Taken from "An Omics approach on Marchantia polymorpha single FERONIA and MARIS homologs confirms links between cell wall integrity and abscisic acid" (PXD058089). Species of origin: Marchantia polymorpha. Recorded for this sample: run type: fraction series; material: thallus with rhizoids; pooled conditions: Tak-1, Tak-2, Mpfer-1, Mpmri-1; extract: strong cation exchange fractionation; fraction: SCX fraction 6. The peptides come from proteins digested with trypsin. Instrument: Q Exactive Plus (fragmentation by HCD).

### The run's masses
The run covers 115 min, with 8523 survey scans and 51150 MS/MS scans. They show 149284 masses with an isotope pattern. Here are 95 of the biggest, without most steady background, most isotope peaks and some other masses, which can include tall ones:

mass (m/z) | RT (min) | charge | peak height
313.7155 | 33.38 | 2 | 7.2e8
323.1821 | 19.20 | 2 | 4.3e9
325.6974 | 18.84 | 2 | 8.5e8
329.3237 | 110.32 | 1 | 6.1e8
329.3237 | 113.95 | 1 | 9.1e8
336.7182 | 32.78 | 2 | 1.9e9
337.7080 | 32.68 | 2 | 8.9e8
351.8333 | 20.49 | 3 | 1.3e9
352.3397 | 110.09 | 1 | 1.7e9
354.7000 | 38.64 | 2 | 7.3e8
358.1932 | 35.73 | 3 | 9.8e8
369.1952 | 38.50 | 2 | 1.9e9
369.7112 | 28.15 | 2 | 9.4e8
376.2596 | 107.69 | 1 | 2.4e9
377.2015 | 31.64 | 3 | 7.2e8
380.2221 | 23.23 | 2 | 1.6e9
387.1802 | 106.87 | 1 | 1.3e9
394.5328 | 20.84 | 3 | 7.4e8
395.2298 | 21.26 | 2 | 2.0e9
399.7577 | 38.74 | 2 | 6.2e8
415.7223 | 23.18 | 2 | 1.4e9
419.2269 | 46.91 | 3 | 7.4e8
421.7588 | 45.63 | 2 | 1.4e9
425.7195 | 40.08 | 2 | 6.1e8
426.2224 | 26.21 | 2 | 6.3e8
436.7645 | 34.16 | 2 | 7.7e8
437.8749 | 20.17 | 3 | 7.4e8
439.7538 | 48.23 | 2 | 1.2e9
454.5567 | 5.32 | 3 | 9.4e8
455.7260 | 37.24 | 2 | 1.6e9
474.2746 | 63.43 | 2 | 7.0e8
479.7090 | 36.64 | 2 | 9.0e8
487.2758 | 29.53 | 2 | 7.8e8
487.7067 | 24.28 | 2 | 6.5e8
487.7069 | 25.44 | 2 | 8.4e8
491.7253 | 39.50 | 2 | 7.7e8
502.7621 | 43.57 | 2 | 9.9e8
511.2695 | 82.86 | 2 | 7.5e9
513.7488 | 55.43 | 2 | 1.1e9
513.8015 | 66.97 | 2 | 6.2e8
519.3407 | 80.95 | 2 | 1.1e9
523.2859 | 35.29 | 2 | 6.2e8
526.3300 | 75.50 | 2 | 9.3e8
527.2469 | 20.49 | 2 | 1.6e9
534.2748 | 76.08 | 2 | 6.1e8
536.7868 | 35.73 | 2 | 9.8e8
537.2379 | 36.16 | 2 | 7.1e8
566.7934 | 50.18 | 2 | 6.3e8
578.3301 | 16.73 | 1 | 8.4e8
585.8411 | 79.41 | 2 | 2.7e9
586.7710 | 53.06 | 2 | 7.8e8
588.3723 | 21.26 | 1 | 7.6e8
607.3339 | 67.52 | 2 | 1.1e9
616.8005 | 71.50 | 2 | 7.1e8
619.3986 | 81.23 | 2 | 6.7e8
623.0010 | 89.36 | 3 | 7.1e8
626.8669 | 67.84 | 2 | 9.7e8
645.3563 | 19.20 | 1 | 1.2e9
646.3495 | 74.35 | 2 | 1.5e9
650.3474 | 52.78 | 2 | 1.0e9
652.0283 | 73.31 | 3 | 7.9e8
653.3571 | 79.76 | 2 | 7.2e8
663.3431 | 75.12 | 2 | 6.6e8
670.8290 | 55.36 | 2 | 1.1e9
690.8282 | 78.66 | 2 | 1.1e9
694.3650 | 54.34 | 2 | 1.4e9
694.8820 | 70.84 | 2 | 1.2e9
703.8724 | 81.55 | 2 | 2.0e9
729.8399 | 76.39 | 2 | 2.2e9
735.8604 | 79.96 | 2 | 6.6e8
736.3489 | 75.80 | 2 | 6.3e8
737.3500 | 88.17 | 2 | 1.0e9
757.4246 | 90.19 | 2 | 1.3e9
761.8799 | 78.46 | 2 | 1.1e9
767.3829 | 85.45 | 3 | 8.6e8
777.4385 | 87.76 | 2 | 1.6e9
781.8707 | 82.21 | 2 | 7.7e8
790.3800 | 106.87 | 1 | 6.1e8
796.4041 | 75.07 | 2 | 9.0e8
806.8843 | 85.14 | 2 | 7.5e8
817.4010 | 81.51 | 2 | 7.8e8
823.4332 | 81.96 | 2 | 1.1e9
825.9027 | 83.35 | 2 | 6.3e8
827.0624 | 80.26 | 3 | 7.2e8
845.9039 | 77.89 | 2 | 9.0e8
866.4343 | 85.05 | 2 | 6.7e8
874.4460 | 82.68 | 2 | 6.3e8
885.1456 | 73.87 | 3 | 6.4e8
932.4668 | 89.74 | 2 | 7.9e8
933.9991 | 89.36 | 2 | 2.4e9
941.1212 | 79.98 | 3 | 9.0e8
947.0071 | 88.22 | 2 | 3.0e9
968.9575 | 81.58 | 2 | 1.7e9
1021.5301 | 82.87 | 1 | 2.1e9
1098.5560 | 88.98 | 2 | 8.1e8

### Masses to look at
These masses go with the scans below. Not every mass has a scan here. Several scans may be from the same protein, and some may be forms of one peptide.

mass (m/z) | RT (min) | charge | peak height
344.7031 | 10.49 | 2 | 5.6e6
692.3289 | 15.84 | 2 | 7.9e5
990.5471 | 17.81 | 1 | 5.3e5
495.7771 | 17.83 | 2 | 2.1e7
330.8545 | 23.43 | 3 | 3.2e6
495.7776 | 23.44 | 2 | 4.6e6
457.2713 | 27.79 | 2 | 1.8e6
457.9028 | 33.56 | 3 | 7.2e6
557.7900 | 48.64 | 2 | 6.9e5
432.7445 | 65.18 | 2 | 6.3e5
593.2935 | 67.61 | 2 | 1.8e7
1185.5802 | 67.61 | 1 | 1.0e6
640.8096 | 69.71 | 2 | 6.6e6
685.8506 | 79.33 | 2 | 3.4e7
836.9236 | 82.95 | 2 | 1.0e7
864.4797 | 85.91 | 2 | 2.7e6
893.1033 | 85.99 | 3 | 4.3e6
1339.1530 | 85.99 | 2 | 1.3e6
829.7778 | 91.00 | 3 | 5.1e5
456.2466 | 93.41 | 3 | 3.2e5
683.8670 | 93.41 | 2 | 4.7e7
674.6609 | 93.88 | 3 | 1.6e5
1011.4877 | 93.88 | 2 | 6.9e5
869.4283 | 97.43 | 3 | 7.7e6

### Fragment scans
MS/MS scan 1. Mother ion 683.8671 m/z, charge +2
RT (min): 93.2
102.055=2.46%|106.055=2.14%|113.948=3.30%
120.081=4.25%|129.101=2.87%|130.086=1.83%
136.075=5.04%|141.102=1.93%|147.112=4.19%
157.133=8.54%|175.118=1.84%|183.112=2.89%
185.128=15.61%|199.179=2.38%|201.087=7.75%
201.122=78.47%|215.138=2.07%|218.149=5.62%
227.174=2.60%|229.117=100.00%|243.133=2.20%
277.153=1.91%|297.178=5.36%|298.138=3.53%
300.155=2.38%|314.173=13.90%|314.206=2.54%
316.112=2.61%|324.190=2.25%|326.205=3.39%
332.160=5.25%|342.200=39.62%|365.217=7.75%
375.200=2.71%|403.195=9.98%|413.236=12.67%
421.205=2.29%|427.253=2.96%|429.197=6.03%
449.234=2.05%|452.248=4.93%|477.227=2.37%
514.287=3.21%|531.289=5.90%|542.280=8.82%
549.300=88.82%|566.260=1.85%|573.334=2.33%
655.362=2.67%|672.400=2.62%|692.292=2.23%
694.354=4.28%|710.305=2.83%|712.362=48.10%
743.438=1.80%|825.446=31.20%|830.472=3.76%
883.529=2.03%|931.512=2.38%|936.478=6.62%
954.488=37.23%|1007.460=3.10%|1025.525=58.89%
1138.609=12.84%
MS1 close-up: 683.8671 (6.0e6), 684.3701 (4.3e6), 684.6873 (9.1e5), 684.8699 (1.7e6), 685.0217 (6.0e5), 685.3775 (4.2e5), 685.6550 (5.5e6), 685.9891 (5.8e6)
Fragment matches:
147.112,y1
218.149,y2
365.217,y3
452.248,y4
549.300,y5
712.362,y6
825.446,y7
954.488,y8
1025.525,y9
1138.609,y10
229.117,b2
342.200,b3
413.236,b4
542.280,b5
655.362,b6
129.101,y1-H2O
130.086,y1-NH3
531.289,y5-H2O
694.354,y6-H2O
936.478,y8-H2O
324.190,b3-H2O
201.122,a2
314.206,a3
514.287,a5
157.133,internal LA-CO
185.128,internal LA
199.179,internal LL-CO
201.087,internal AE
215.138,internal EL-CO
227.174,internal LL
243.133,internal EL
277.153,internal LY
332.160,internal PSF
403.195,internal PSFA
427.253,internal LLAE
102.055,Imm-E
120.081,Imm-F
136.075,Imm-Y
Likeliest peptide: DLLAELYPSFAK, probability 0.99
Protein: Photosystem I P700 chlorophyll a apoprotein A1 (psaA, P06406)

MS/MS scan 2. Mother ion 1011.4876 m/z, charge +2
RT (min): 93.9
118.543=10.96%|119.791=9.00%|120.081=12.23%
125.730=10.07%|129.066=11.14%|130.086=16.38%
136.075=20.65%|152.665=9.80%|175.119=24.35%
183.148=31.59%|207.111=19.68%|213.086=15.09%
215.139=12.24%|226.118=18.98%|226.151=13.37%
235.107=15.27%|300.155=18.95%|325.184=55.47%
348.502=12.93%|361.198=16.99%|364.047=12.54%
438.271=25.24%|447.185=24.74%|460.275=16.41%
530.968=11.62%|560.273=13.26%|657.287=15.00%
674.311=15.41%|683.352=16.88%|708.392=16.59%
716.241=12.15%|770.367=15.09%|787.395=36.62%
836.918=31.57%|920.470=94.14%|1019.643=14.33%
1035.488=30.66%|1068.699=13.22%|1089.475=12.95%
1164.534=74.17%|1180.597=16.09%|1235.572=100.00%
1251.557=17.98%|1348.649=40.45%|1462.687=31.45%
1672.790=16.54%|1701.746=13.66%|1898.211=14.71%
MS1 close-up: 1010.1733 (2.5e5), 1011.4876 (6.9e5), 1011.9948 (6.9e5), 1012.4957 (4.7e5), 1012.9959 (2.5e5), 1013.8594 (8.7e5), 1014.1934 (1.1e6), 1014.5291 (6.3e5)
Fragment matches:
460.275,y4
708.392,y6
920.470,y8
1035.488,y9
1164.534,y10
1235.572,y11
1348.649,y12
1462.687,y13
836.918,y15(2+)
235.107,b2
447.185,b4
560.273,b5
674.311,b6
787.395,b7
130.086,y1-NH3
657.287,b6-NH3
770.367,b7-NH3
207.111,a2
213.086,internal DP
325.184,internal PLN
438.271,internal PLNL
120.081,Imm-F
Likeliest peptide: SFDPLNLAEDPDTFAELK, probability 0.99
Protein: Chlorophyll a-b binding protein, chloroplastic (AXG93_1527s1090, A0A176WAT8)

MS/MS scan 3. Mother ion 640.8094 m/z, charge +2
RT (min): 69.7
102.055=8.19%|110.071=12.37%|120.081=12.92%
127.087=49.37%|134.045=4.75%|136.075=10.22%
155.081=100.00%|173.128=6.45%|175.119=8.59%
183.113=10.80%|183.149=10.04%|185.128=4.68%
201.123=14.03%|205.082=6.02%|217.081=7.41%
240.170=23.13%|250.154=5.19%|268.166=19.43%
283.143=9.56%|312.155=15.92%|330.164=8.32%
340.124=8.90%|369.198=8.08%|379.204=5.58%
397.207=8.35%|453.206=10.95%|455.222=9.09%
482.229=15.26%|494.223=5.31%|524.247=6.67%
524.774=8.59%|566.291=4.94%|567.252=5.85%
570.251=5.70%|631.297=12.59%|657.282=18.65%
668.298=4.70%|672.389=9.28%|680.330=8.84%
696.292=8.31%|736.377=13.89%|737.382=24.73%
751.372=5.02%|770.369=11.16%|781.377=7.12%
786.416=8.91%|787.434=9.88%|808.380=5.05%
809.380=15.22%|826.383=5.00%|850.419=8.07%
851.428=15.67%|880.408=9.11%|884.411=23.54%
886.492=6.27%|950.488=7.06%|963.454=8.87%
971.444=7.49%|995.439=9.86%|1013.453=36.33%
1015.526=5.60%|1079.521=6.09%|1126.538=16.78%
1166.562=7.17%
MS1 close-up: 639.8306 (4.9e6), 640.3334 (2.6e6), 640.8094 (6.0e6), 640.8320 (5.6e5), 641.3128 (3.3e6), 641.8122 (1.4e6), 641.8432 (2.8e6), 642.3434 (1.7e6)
Fragment matches:
134.045,y1
205.082,y2
455.222,y4
570.251,y5
657.282,y6
770.369,y7
884.411,y8
1013.453,y9
1126.538,y10
155.081,b2
268.166,b3
397.207,b4
963.454,b9
482.229,b9(2+)
995.439,y9-H2O
250.154,b3-H2O
494.223,b5-NH3
808.380,b8-H2O
127.087,a2
240.170,a3
173.128,internal LS-CO
183.113,internal LS-H2O
185.128,internal LA
201.123,internal LS
340.124,internal SDH
453.206,internal LSDH
102.055,Imm-E
110.071,Imm-H
Likeliest peptide: GPIENLSDHLAD, probability 0.99
Protein: Chlorophyll a-b binding protein, chloroplastic (AXG93_1527s1090, A0A176WAT8)

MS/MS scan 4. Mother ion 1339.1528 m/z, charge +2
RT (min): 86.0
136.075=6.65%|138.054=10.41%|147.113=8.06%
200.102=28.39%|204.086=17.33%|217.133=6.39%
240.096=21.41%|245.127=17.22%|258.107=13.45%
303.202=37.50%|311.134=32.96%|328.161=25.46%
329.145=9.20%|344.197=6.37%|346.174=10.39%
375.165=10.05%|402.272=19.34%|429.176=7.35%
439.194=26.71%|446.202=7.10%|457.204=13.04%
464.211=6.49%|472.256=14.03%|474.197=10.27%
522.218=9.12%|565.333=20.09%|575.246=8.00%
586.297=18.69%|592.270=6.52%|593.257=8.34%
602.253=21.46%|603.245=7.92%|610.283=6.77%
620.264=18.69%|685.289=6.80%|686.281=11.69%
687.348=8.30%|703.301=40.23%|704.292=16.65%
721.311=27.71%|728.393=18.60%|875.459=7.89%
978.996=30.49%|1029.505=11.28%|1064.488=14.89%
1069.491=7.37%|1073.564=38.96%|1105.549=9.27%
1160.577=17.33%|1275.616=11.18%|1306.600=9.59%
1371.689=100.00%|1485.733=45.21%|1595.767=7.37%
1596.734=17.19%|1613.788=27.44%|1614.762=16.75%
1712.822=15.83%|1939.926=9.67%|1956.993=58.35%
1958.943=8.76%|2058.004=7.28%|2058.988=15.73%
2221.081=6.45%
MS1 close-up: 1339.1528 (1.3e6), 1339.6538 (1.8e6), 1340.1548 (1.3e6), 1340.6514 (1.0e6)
Fragment matches:
147.113,y1
303.202,y3
402.272,y4
565.333,y5
728.393,y6
875.459,y7
1073.564,y9
1160.577,y10
1371.689,y12
1485.733,y13
1613.788,y14
1956.993,y17
978.996,y17(2+)
2058.004,y18
1029.505,y18(2+)
2221.081,y19
258.107,b2
329.145,b3
457.204,b4
620.264,b5
721.311,b6
1064.488,b9
1306.600,b11
1595.767,y14-H2O
1939.926,y17-NH3
240.096,b2-H2O
311.134,b3-H2O
439.194,b4-H2O
602.253,b5-H2O
603.245,b5-NH3
703.301,b6-H2O
704.292,b6-NH3
592.270,a5
200.102,internal QA
217.133,internal PF-CO
245.127,internal PF
328.161,internal QAQ
344.197,internal PFV
346.174,internal TPF
464.211,internal AQYT
472.256,internal PFVQ
474.197,internal FYY
575.246,internal TFYY
586.297,internal PFVQN
136.075,Imm-Y
Likeliest peptide: EQAQYTPFVQNPNSPTFYYVGVK, probability 0.99
Protein: Peptidase A1 domain-containing protein (AXG93_4280s1230, A0A176WNB7)

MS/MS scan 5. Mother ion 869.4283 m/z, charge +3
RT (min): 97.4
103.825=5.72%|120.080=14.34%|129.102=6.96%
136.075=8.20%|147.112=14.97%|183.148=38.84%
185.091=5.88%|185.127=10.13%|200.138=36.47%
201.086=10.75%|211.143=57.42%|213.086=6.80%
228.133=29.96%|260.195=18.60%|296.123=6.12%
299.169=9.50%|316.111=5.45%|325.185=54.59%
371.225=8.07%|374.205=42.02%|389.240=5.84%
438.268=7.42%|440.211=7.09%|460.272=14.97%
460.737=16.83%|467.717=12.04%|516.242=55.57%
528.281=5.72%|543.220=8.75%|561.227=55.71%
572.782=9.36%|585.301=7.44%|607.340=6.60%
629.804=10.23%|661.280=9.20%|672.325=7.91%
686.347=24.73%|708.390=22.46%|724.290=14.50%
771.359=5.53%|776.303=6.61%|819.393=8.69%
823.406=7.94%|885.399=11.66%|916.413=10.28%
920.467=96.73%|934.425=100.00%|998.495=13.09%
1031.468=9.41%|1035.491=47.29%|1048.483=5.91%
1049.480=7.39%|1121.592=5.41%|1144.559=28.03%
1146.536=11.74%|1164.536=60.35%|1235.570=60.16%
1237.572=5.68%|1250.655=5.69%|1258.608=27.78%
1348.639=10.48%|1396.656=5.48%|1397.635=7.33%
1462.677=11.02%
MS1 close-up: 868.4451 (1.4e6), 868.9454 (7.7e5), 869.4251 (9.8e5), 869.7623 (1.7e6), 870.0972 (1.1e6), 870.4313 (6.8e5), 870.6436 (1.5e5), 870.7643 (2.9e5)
Compared with scan 2, the neutral mass is about 584.30 Da heavier. Recurring here: scan 2's y4, y6, y8, y9, y10, y11 and y12. Moved by the same mass: scan 2's b2 to 819.393 (b8 here), b4 to 1031.468 (b10 here), b5 to 1144.559 (b11 here), b6 to 1258.608 (b12 here).
Fragment matches:
147.112,y1
260.195,y2
389.240,y3
460.272,y4
607.340,y5
708.390,y6
823.406,y7
920.467,y8
460.737,y8(2+)
1035.491,y9
1164.536,y10
1235.570,y11
1348.639,y12
211.143,b2
374.205,b3
528.281,b5
585.301,b6
672.325,b7
819.393,b8
934.425,b9
1031.468,b10
1144.559,b11
1258.608,b12
129.102,y1-H2O
371.225,y3-H2O
1146.536,y10-H2O
916.413,b9-H2O
183.148,a2
185.091,internal DP-CO
185.127,internal LA
200.138,internal LN-CO
201.086,internal AE
213.086,internal DP
228.133,internal LN
299.169,internal NLA
316.111,internal AED
325.185,internal PLN
438.268,internal PLNL
440.211,internal DPLN
561.227,internal PGGSFD
661.280,internal PDTFAE
120.080,Imm-F
136.075,Imm-Y
Likeliest peptide: PIYPGGSFDPLNLAEDPDTFAELK, probability 0.99
Protein: Chlorophyll a-b binding protein, chloroplastic (AXG93_1527s1090, A0A176WAT8)

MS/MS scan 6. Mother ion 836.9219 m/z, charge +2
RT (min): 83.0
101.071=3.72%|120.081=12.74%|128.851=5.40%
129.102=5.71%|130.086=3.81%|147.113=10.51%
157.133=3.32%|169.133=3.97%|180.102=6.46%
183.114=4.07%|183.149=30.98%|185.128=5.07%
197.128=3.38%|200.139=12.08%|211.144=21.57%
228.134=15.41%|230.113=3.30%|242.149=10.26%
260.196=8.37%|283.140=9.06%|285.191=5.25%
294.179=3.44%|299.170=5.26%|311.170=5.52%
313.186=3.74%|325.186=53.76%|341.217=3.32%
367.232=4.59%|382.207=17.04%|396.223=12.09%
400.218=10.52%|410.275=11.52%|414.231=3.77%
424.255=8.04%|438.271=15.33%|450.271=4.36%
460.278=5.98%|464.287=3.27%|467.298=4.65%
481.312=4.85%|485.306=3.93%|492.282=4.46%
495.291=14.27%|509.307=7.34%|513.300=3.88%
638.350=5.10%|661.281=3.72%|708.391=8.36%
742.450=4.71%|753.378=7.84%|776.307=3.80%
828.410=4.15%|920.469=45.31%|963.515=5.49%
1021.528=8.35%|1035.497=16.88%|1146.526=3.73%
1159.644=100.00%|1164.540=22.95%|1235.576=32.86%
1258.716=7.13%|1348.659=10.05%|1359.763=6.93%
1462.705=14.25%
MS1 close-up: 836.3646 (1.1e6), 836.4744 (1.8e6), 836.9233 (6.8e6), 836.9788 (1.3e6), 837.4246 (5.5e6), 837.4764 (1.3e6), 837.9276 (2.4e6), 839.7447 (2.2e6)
Against scan 2, the neutral mass is about 349.13 Da lighter. Shared peaks include scan 2's y4, y6, y8, y9, y10, y11, y12 and y13. Moved by the same mass: that scan's b5 to 211.144 (b2 here), b6 to 325.186 (b3 here), b7 to 438.271 (b4 here).
Fragment matches:
147.113,y1
260.196,y2
460.278,y4
708.391,y6
920.469,y8
1035.497,y9
1164.540,y10
1235.576,y11
1348.659,y12
1462.705,y13
211.144,b2
325.186,b3
438.271,b4
509.307,b5
638.350,b6
753.378,b7
129.102,y1-H2O
130.086,y1-NH3
1146.526,y10-H2O
492.282,b5-NH3
183.149,a2
410.275,a4
481.312,a5
828.410,parent-NH3(2+)
157.133,internal LA-CO
185.128,internal LA
200.139,internal LN-CO
228.134,internal LN
299.170,internal NLA
341.217,internal LNL
661.281,internal PDTFAE
120.081,Imm-F
Likeliest peptide: PLNLAEDPDTFAELK, probability 0.99
Protein: Chlorophyll a-b binding protein, chloroplastic (AXG93_1527s1090, A0A176WAT8)

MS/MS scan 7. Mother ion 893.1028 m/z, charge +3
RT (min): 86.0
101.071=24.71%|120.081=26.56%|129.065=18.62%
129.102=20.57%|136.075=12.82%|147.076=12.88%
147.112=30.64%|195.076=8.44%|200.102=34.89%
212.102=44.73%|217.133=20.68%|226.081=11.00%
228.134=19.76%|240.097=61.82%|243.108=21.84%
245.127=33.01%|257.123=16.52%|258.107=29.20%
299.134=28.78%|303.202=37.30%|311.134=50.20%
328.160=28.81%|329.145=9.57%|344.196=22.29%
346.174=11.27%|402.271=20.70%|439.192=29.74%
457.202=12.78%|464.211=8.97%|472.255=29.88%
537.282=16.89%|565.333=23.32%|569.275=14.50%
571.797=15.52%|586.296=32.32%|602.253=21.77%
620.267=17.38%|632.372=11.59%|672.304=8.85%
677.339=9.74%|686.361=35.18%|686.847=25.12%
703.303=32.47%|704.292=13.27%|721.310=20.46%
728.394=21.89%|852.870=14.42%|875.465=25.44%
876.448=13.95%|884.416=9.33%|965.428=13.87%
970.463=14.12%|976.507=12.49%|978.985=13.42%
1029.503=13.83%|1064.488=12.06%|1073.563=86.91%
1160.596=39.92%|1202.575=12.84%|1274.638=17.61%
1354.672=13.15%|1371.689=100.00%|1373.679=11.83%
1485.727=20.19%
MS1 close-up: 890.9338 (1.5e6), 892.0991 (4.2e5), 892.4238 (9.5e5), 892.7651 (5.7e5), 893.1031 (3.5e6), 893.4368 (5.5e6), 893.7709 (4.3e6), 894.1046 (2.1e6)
Same neutral mass as scan 4, at another charge and at about the same time. Recurring here: scan 4's y6, y7, y9, y10, y12, y13, y17(2+) and y18(2+).
Fragment matches:
147.112,y1
303.202,y3
402.271,y4
565.333,y5
728.394,y6
875.465,y7
976.507,y8
1073.563,y9
537.282,y9(2+)
1160.596,y10
1274.638,y11
1371.689,y12
1485.727,y13
978.985,y17(2+)
1029.503,y18(2+)
258.107,b2
329.145,b3
457.202,b4
620.267,b5
721.310,b6
965.428,b8
1064.488,b9
129.102,y1-H2O
571.797,y10-H2O(2+)
1354.672,y12-NH3
677.339,y12-H2O(2+)
240.097,b2-H2O
311.134,b3-H2O
439.192,b4-H2O
602.253,b5-H2O
703.303,b6-H2O
704.292,b6-NH3
200.102,internal QA
212.102,internal NP
217.133,internal PF-CO
228.134,internal VQ
243.108,internal QN
245.127,internal PF
299.134,internal PNS
328.160,internal QAQ
344.196,internal PFV
346.174,internal TPF
464.211,internal AQYT
472.255,internal PFVQ
586.296,internal PFVQN
672.304,internal PTFYY
101.071,Imm-Q
120.081,Imm-F
136.075,Imm-Y
Likeliest peptide: EQAQYTPFVQNPNSPTFYYVGVK, probability 0.99
Protein: Peptidase A1 domain-containing protein (AXG93_4280s1230, A0A176WNB7)

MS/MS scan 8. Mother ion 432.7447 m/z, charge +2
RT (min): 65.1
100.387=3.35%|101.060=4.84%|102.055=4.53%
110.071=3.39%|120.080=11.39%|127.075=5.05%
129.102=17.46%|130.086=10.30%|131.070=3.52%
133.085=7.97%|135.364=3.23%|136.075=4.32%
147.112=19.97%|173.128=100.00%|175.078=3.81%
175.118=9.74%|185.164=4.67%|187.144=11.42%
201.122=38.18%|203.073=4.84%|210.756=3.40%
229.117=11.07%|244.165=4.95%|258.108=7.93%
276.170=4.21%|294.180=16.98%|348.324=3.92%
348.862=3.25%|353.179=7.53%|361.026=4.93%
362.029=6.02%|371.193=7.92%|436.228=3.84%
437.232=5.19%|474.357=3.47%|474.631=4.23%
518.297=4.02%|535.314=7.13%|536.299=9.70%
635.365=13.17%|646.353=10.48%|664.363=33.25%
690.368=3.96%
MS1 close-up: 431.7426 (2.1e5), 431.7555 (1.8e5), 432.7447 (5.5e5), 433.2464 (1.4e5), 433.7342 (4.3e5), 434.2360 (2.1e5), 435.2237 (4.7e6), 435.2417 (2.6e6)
Fragment matches:
147.112,y1
294.180,y2
664.363,y5
201.122,b2
129.102,y1-H2O
130.086,y1-NH3
276.170,y2-H2O
518.297,y4-NH3
646.353,y5-H2O
173.128,a2
258.108,internal EQ
353.179,internal LEQ-H2O
371.193,internal LEQ
102.055,Imm-E
120.080,Imm-F
Likeliest peptide: SLEQIFK, probability 0.95
Protein: Kinesin-like protein (AXG93_4697s1400, A0A176VQ26)

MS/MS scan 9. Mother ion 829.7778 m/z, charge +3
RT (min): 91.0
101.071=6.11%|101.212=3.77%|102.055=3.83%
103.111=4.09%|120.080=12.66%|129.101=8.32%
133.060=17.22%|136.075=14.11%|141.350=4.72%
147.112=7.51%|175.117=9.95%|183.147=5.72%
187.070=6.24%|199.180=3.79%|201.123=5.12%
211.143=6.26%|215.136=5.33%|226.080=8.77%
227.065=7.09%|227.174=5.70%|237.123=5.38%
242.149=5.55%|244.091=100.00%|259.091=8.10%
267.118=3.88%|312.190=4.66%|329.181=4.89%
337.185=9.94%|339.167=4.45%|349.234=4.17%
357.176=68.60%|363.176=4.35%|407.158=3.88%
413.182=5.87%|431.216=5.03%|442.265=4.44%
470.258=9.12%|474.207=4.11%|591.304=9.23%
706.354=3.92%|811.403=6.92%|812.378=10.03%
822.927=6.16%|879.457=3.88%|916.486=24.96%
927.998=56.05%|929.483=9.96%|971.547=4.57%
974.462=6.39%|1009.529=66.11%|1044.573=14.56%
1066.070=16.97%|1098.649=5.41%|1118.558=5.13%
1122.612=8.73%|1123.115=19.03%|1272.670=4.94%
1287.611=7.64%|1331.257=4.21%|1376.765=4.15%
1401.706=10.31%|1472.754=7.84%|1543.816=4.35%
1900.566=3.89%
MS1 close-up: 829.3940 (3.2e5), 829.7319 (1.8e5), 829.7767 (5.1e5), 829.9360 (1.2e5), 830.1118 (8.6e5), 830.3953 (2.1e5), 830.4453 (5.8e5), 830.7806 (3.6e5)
Fragment matches:
175.117,y1
363.176,y3
706.354,y6
916.486,y8
1044.573,y9
1272.670,y11
1472.754,y13
1543.816,y14
822.927,y15(2+)
927.998,y17(2+)
1009.529,y18(2+)
1066.070,y19(2+)
1122.612,y20(2+)
244.091,b2
357.176,b3
470.258,b4
474.207,y4-H2O
226.080,b2-H2O
227.065,b2-NH3
339.167,b3-H2O
329.181,a3
442.265,a4
183.147,internal PL-CO
187.070,internal EG
199.180,internal LI-CO
211.143,internal PL
215.136,internal LT
227.174,internal LI
242.149,internal QL
259.091,internal EE
312.190,internal PLT
101.071,Imm-Q
102.055,Imm-E
136.075,Imm-Y
1123.115,y20(2+) isotope
Likeliest peptide: DQLIYPLTAAEEVKPLTIEGMR, probability 0.99
Protein: ABC transporter domain-containing protein (AXG93_2619s1120, A0A176VL38)

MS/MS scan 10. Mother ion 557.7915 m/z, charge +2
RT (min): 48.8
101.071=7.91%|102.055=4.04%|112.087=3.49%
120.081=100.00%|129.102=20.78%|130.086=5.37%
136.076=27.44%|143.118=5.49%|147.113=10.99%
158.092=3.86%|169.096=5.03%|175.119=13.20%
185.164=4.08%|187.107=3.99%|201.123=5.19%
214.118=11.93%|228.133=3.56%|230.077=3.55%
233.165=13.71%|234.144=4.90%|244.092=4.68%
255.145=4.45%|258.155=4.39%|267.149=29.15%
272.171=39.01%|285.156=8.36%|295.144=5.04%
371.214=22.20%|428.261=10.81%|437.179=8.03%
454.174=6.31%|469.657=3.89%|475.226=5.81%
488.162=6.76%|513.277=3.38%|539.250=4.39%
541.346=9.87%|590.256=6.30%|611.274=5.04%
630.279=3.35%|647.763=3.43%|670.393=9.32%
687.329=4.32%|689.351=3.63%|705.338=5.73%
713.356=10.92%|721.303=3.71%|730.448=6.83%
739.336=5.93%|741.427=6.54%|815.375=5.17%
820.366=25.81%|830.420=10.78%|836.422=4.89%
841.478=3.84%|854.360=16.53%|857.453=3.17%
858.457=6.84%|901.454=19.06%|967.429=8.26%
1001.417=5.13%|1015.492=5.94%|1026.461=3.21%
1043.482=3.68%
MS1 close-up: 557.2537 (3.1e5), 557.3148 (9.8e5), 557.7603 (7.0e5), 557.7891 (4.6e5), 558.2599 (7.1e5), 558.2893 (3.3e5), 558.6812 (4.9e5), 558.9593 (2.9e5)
Fragment matches:
175.119,y1
272.171,y2
428.261,y4
541.346,y5
670.393,y6
830.420,y7
901.454,y8
1015.492,y9
214.118,b2
285.156,b3
158.092,y1-NH3
255.145,y2-NH3
102.055,Imm-E
112.087,Imm-R-NH3
Likeliest peptide: VNAC[Carbamidomethyl]EIGVPR, probability 0.90
Protein: Kinesin-like protein (AXG93_4697s1400, A0A176VQ26)

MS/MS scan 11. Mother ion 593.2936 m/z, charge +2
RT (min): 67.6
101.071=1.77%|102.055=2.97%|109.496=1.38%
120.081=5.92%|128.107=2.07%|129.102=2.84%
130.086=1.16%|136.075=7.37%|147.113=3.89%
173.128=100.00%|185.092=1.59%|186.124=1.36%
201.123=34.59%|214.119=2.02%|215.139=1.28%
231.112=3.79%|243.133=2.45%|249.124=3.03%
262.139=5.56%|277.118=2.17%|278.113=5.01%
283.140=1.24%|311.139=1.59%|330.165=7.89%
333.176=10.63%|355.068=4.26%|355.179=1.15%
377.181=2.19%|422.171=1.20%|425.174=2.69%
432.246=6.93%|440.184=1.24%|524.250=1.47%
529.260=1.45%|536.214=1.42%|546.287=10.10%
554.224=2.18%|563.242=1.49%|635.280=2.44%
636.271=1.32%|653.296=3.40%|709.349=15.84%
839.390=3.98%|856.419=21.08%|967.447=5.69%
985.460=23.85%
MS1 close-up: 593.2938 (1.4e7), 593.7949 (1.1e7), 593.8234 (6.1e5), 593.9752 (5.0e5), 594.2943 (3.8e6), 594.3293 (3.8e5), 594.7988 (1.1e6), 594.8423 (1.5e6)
Fragment matches:
147.113,y1
262.139,y2
333.176,y3
432.246,y4
546.287,y5
709.349,y6
355.179,y6(2+)
856.419,y7
985.460,y8
201.123,b2
330.165,b3
129.102,y1-H2O
130.086,y1-NH3
529.260,y5-NH3
839.390,y7-NH3
967.447,y8-H2O
173.128,a2
186.124,internal NV-CO
214.119,internal NV
215.139,internal LE-CO
243.133,internal LE
249.124,internal EF-CO
277.118,internal EF
278.113,internal YN
311.139,internal FY
377.181,internal YNV
422.171,internal EFY-H2O
440.184,internal EFY
524.250,internal FYNV
554.224,internal EFYN
102.055,Imm-E
120.081,Imm-F
136.075,Imm-Y
Likeliest peptide: SLEFYNVADK, probability 0.99
Protein: Expansin (AXG93_3242s1400, A0A176WGZ2)

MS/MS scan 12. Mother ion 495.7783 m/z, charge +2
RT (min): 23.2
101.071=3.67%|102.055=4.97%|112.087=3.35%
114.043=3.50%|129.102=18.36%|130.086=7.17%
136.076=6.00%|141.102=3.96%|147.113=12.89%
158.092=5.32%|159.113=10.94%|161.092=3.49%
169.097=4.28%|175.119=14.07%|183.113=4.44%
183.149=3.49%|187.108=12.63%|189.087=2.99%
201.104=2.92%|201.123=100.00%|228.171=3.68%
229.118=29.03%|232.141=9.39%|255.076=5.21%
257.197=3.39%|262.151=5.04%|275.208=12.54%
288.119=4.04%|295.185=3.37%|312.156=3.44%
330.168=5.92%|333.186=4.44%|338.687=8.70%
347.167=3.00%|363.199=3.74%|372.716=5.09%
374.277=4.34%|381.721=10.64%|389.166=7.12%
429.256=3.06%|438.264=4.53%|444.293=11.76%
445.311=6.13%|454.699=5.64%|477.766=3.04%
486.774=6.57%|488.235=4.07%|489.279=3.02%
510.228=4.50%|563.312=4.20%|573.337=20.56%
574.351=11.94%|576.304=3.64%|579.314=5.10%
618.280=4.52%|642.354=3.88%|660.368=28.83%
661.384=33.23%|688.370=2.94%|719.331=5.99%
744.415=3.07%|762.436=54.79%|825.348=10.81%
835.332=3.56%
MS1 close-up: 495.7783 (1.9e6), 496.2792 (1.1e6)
Fragment matches:
147.113,y1
275.208,y2
374.277,y3
445.311,y4
574.351,y5
661.384,y6
762.436,y7
381.721,y7(2+)
438.264,y8(2+)
229.118,b2
330.168,b3
129.102,y1-H2O
130.086,y1-NH3
257.197,y2-H2O
372.716,y7-H2O(2+)
429.256,y8-H2O(2+)
312.156,b3-H2O
201.123,a2
486.774,parent-H2O(2+)
161.092,internal TS-CO
189.087,internal TS
228.171,internal VK
288.119,internal SEA
389.166,internal TSEA
102.055,Imm-E
Likeliest peptide: DLTSEAVKK, probability 0.99
Protein: TRASH domain-containing protein (AXG93_4027s1300, A0A176W5U0)

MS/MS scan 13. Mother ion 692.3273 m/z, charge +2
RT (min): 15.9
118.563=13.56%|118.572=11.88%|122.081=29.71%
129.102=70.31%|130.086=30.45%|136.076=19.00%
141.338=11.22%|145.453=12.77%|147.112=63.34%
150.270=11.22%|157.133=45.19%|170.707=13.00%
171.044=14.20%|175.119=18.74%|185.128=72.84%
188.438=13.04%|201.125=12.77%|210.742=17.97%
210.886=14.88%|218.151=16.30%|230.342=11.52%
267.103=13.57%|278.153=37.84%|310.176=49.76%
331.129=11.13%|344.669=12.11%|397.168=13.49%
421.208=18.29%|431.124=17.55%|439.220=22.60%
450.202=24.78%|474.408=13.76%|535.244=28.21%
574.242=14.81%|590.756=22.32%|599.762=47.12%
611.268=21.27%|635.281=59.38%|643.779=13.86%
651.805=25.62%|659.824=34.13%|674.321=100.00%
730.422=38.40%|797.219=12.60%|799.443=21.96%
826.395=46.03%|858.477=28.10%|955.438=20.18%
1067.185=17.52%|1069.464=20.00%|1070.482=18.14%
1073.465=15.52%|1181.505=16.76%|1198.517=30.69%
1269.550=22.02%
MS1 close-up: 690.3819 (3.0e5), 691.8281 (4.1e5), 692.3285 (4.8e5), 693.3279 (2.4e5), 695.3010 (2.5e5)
Fragment matches:
147.112,y1
310.176,y2
439.220,y3
611.268,y5
826.395,y7
955.438,y8
1069.464,y9
535.244,y9(2+)
1198.517,y10
599.762,y10(2+)
1269.550,y11
635.281,y11(2+)
185.128,b2
1073.465,b10
129.102,y1-H2O
130.086,y1-NH3
421.208,y3-H2O
1181.505,y10-NH3
590.756,y10-H2O(2+)
157.133,a2
136.076,Imm-Y
Likeliest peptide: IAENESKGDEYK picked at isotope +1, probability 0.99
Protein: Kinesin-like protein (AXG93_4697s1400, A0A176VQ26)

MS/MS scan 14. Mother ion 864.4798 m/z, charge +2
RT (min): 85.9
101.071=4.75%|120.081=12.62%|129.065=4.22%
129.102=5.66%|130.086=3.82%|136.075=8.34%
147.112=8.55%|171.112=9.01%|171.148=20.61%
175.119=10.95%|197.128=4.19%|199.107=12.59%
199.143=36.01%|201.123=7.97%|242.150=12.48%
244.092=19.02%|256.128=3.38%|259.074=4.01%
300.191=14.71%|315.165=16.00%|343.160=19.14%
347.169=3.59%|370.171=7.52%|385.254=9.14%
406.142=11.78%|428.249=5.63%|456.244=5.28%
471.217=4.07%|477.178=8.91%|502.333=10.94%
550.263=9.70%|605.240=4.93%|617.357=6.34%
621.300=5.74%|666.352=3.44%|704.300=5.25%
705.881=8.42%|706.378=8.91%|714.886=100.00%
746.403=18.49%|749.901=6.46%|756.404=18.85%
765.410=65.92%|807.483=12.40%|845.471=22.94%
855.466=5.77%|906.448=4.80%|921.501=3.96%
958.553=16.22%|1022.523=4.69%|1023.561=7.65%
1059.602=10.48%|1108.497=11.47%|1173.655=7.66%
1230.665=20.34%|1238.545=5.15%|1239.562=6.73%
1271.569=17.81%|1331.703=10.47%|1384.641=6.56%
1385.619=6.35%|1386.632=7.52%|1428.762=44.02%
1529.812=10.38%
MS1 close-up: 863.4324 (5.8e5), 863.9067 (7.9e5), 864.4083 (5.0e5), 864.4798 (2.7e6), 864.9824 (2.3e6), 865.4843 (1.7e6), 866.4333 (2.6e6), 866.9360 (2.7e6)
Fragment matches:
175.119,y1
502.333,y4
617.357,y5
746.403,y6
845.471,y7
958.553,y8
1059.602,y9
1230.665,y11
1331.703,y12
1428.762,y13
714.886,y13(2+)
1529.812,y14
765.410,y14(2+)
199.143,b2
300.191,b3
705.881,y13-H2O(2+)
706.378,y13-NH3(2+)
756.404,y14-H2O(2+)
171.148,a2
855.466,parent-H2O(2+)
171.112,internal TP-CO
199.107,internal TP
201.123,internal VT
256.128,internal PTG
370.171,internal PTGN
428.249,internal NTLV
471.217,internal PTGNT
Likeliest peptide: VVTPTGNTLVEDLTLR, probability 0.99
Protein: ABC transporter domain-containing protein (AXG93_2619s1120, A0A176VL38)
Probable co-eluting peptide: GADVIYSDVWASMGQK/2 at m/z 863.91, with b2 129.065, y1 147.112, b3 244.092, b4 343.160, b5 456.244, y5 550.263, y6 621.300, y8 906.448, y11 1271.569

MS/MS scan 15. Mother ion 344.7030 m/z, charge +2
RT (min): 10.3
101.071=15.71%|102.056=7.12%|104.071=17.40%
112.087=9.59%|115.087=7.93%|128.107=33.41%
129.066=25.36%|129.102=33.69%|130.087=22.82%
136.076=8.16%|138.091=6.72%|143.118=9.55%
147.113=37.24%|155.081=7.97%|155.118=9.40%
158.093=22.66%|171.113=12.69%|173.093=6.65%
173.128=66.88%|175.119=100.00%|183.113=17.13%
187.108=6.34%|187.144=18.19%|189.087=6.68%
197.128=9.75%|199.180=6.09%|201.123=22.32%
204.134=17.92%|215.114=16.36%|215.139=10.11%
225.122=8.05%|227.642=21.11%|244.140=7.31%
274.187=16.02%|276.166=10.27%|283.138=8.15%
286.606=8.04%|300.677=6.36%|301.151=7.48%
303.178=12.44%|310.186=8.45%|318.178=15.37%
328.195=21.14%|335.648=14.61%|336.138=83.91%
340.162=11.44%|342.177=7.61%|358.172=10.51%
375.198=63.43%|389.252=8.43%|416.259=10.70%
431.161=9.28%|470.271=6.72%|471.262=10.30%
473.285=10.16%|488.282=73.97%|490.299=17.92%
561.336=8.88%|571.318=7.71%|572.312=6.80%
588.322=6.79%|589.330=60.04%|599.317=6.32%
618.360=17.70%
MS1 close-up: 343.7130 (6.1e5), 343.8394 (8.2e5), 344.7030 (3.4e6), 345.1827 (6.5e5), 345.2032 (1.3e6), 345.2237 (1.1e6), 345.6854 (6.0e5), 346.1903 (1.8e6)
Fragment matches:
147.113,y1
204.134,y2
318.178,y3
375.198,y4
488.282,y5
589.330,y6
201.123,b2
129.102,y1-H2O
130.087,y1-NH3
187.108,y2-NH3
301.151,y3-NH3
358.172,y4-NH3
571.318,y6-H2O
183.113,b2-H2O
173.128,a2
342.177,internal LGNG
Likeliest peptide: VTLGNGK, probability 0.98
Protein: Expansin (AXG93_3242s1400, A0A176WGZ2)

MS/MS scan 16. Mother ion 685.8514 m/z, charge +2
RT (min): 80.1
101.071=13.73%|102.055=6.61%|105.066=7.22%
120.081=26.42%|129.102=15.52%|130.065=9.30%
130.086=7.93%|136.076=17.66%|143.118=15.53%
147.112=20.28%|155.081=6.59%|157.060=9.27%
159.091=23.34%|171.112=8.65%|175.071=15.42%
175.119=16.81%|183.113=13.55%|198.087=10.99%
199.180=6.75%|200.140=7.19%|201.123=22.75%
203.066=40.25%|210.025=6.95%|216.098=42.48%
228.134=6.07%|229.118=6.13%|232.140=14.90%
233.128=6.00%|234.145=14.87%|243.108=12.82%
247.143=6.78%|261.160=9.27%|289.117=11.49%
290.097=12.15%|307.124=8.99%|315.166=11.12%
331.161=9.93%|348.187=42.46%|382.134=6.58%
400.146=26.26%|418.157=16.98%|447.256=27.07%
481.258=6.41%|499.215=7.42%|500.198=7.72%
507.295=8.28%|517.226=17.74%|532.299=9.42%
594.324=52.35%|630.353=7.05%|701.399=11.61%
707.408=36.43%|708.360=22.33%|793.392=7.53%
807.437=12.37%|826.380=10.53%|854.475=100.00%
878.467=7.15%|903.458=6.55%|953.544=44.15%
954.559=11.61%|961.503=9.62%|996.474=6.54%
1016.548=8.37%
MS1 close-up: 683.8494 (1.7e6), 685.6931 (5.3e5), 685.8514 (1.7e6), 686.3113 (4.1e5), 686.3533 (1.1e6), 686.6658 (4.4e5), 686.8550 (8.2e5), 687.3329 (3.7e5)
Fragment matches:
147.112,y1
234.145,y2
348.187,y3
447.256,y4
594.324,y5
707.408,y6
854.475,y7
953.544,y8
203.066,b2
290.097,b3
418.157,b4
517.226,b5
129.102,y1-H2O
130.086,y1-NH3
331.161,y3-NH3
532.299,y9-H2O(2+)
400.146,b4-H2O
499.215,b5-H2O
500.198,b5-NH3
175.071,a2
198.087,internal SQ-H2O
200.140,internal QV-CO
216.098,internal SQ
228.134,internal QV
247.143,internal VF
261.160,internal FL
315.166,internal SQV
507.295,internal VFLF
101.071,Imm-Q
120.081,Imm-F
Likeliest peptide: SDSQVFLFVNSK, probability 0.99
Protein: TRASH domain-containing protein (AXG93_4027s1300, A0A176W5U0)

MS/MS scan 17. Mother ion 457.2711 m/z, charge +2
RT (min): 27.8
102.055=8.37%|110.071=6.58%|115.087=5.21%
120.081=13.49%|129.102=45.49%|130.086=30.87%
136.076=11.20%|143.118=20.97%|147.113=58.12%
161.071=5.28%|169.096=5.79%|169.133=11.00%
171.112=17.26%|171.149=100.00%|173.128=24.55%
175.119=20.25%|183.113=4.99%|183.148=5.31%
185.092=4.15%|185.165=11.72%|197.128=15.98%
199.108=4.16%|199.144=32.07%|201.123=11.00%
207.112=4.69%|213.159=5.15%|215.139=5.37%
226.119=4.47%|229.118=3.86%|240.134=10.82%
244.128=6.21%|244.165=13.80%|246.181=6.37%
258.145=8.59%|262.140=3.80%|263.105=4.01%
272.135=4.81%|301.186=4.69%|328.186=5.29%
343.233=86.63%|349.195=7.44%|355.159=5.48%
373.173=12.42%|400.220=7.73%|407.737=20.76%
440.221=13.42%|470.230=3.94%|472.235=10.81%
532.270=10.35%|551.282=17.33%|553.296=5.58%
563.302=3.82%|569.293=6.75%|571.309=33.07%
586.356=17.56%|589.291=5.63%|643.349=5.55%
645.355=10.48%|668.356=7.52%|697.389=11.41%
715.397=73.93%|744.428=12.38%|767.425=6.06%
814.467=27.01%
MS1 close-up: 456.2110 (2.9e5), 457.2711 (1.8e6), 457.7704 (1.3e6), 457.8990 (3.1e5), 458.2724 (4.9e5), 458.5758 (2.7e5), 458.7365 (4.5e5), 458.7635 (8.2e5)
Fragment matches:
147.113,y1
246.181,y2
343.233,y3
586.356,y5
715.397,y6
814.467,y7
407.737,y7(2+)
199.144,b2
328.186,b3
571.309,b5
668.356,b6
767.425,b7
129.102,y1-H2O
130.086,y1-NH3
697.389,y6-H2O
349.195,y6-H2O(2+)
553.296,b5-H2O
171.149,a2
169.133,internal PV-CO
197.128,internal PV
201.123,internal VE-CO
229.118,internal VE
240.134,internal EK-H2O
244.128,internal KD
258.145,internal EK
355.159,internal EKD-H2O
373.173,internal EKD
102.055,Imm-E
Likeliest peptide: VVEKDPVK, probability 0.99
Protein: Photosystem I P700 chlorophyll a apoprotein A1 (psaA, P06406)

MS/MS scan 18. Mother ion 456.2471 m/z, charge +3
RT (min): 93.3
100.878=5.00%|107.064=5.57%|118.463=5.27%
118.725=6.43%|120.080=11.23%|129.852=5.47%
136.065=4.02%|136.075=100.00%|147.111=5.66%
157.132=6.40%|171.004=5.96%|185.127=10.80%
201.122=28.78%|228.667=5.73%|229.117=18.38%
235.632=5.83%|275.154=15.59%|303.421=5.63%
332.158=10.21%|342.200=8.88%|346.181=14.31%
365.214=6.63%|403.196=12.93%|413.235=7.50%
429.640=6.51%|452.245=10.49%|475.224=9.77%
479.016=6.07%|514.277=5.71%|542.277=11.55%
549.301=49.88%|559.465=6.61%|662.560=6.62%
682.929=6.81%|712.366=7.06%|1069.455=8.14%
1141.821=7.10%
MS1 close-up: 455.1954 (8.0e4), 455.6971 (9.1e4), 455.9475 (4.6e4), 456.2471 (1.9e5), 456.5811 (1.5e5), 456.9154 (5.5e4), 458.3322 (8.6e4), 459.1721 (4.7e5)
Same neutral mass as scan 1, in a different charge state and at about the same time. Recurring here: scan 1's b3, b4, b5, y1, y3, y4, y5 and y6.
Fragment matches:
147.111,y1
365.214,y3
452.245,y4
549.301,y5
275.154,y5(2+)
712.366,y6
229.117,b2
342.200,b3
413.235,b4
542.277,b5
201.122,a2
157.132,internal LA-CO
185.127,internal LA
332.158,internal PSF
403.196,internal PSFA
120.080,Imm-F
136.075,Imm-Y
Likeliest peptide: DLLAELYPSFAK, probability 0.99
Protein: Photosystem I P700 chlorophyll a apoprotein A1 (psaA, P06406)

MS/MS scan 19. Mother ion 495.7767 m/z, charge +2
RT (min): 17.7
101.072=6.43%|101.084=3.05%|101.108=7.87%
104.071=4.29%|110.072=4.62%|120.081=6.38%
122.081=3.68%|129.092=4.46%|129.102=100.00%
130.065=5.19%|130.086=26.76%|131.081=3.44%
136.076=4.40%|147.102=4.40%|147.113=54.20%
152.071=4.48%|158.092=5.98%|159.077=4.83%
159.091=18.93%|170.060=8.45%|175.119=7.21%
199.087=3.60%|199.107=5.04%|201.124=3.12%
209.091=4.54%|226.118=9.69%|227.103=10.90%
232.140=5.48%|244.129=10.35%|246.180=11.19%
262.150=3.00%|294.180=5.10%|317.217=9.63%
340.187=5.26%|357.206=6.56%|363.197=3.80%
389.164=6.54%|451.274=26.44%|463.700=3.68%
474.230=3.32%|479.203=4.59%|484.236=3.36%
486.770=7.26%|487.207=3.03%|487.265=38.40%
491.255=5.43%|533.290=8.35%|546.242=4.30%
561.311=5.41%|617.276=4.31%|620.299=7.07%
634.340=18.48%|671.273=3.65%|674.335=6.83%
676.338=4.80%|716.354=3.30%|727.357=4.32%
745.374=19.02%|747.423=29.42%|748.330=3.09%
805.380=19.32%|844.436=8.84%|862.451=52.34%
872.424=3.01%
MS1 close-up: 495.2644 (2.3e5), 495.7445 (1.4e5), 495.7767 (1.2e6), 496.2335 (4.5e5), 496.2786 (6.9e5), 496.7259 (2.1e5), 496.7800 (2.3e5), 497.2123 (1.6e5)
Fragment matches:
147.113,y1
246.180,y2
317.217,y3
533.290,y5
634.340,y6
747.423,y7
862.451,y8
244.129,b2
674.335,b6
745.374,b7
844.436,b8
129.102,y1-H2O
130.086,y1-NH3
226.118,b2-H2O
227.103,b2-NH3
340.187,b3-NH3
727.357,b7-H2O
101.108,a1
486.770,parent-H2O(2+)
487.265,parent-NH3(2+)
389.164,internal TSEA
Likeliest peptide: KDLTSEAVK, probability 0.99
Protein: TRASH domain-containing protein (AXG93_4027s1300, A0A176W5U0)
Probable co-eluting peptide: WGQEQTSR/2 at m/z 496.23, with y1 175.119, y2 262.150, y3 363.197, y4 491.255, y5 620.299, y7 805.380

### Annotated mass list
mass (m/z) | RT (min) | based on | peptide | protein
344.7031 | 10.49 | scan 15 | VTLGNGK | Expansin (A0A176WGZ2)
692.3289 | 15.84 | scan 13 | IAENESKGDEYK picked at isotope +1 | Kinesin-like protein (A0A176VQ26)
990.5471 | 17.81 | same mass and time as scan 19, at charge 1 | KDLTSEAVK | TRASH domain-containing protein (A0A176W5U0)
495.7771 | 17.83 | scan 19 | KDLTSEAVK | TRASH domain-containing protein (A0A176W5U0)
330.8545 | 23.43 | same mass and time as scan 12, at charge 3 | DLTSEAVKK | TRASH domain-containing protein (A0A176W5U0)
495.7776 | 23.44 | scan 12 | DLTSEAVKK | TRASH domain-containing protein (A0A176W5U0)
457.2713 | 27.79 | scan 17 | VVEKDPVK | psaA
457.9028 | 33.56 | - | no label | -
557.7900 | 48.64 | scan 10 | VNAC[Carbamidomethyl]EIGVPR | Kinesin-like protein (A0A176VQ26)
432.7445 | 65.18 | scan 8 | SLEQIFK | Kinesin-like protein (A0A176VQ26)
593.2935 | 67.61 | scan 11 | SLEFYNVADK | Expansin (A0A176WGZ2)
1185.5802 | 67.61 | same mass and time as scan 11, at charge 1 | SLEFYNVADK | Expansin (A0A176WGZ2)
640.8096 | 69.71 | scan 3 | GPIENLSDHLAD | Chlorophyll a-b binding protein, chloroplastic (A0A176WAT8)
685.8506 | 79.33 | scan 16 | SDSQVFLFVNSK | TRASH domain-containing protein (A0A176W5U0)
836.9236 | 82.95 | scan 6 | PLNLAEDPDTFAELK | Chlorophyll a-b binding protein, chloroplastic (A0A176WAT8)
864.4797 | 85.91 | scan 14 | VVTPTGNTLVEDLTLR | ABC transporter domain-containing protein (A0A176VL38)
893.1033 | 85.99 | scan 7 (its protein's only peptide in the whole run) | EQAQYTPFVQNPNSPTFYYVGVK | Peptidase A1 domain-containing protein (A0A176WNB7) (rests on one peptide)
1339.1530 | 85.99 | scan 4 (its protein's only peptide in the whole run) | EQAQYTPFVQNPNSPTFYYVGVK | Peptidase A1 domain-containing protein (A0A176WNB7) (rests on one peptide)
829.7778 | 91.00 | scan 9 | DQLIYPLTAAEEVKPLTIEGMR | ABC transporter domain-containing protein (A0A176VL38)
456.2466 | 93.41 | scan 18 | DLLAELYPSFAK | psaA
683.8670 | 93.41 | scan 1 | DLLAELYPSFAK | psaA
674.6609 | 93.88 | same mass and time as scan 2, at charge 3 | SFDPLNLAEDPDTFAELK | Chlorophyll a-b binding protein, chloroplastic (A0A176WAT8)
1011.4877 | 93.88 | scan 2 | SFDPLNLAEDPDTFAELK | Chlorophyll a-b binding protein, chloroplastic (A0A176WAT8)
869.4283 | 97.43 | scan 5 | PIYPGGSFDPLNLAEDPDTFAELK | Chlorophyll a-b binding protein, chloroplastic (A0A176WAT8)

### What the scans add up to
- Scans 1, 17 and 18: 2 peptides of Photosystem I P700 chlorophyll a apoprotein A1 (psaA, P06406). These scans cover residues 13-20 and 245-256 of its 750 residues.
- Scans 2, 3, 5 and 6: 4 peptides of Chlorophyll a-b binding protein, chloroplastic (AXG93_1527s1090, A0A176WAT8). These scans cover residues 187-210 and 237-248 of its 265 residues.
- Scans 8, 10 and 13: 3 peptides of Kinesin-like protein (AXG93_4697s1400, A0A176VQ26). These scans cover residues 417-428, 578-584 and 801-810 of its 868 residues.
- Scans 9 and 14: 2 peptides of ABC transporter domain-containing protein (AXG93_2619s1120, A0A176VL38). These scans cover residues 524-539 and 603-624 of its 1574 residues.
- Scans 11 and 15: 2 peptides of Expansin (AXG93_3242s1400, A0A176WGZ2). These scans cover residues 321-337 of its 351 residues.
- Scans 12, 16 and 19: 3 peptides of TRASH domain-containing protein (AXG93_4027s1300, A0A176W5U0). These scans cover residues 193-204 and 230-239 of its 330 residues.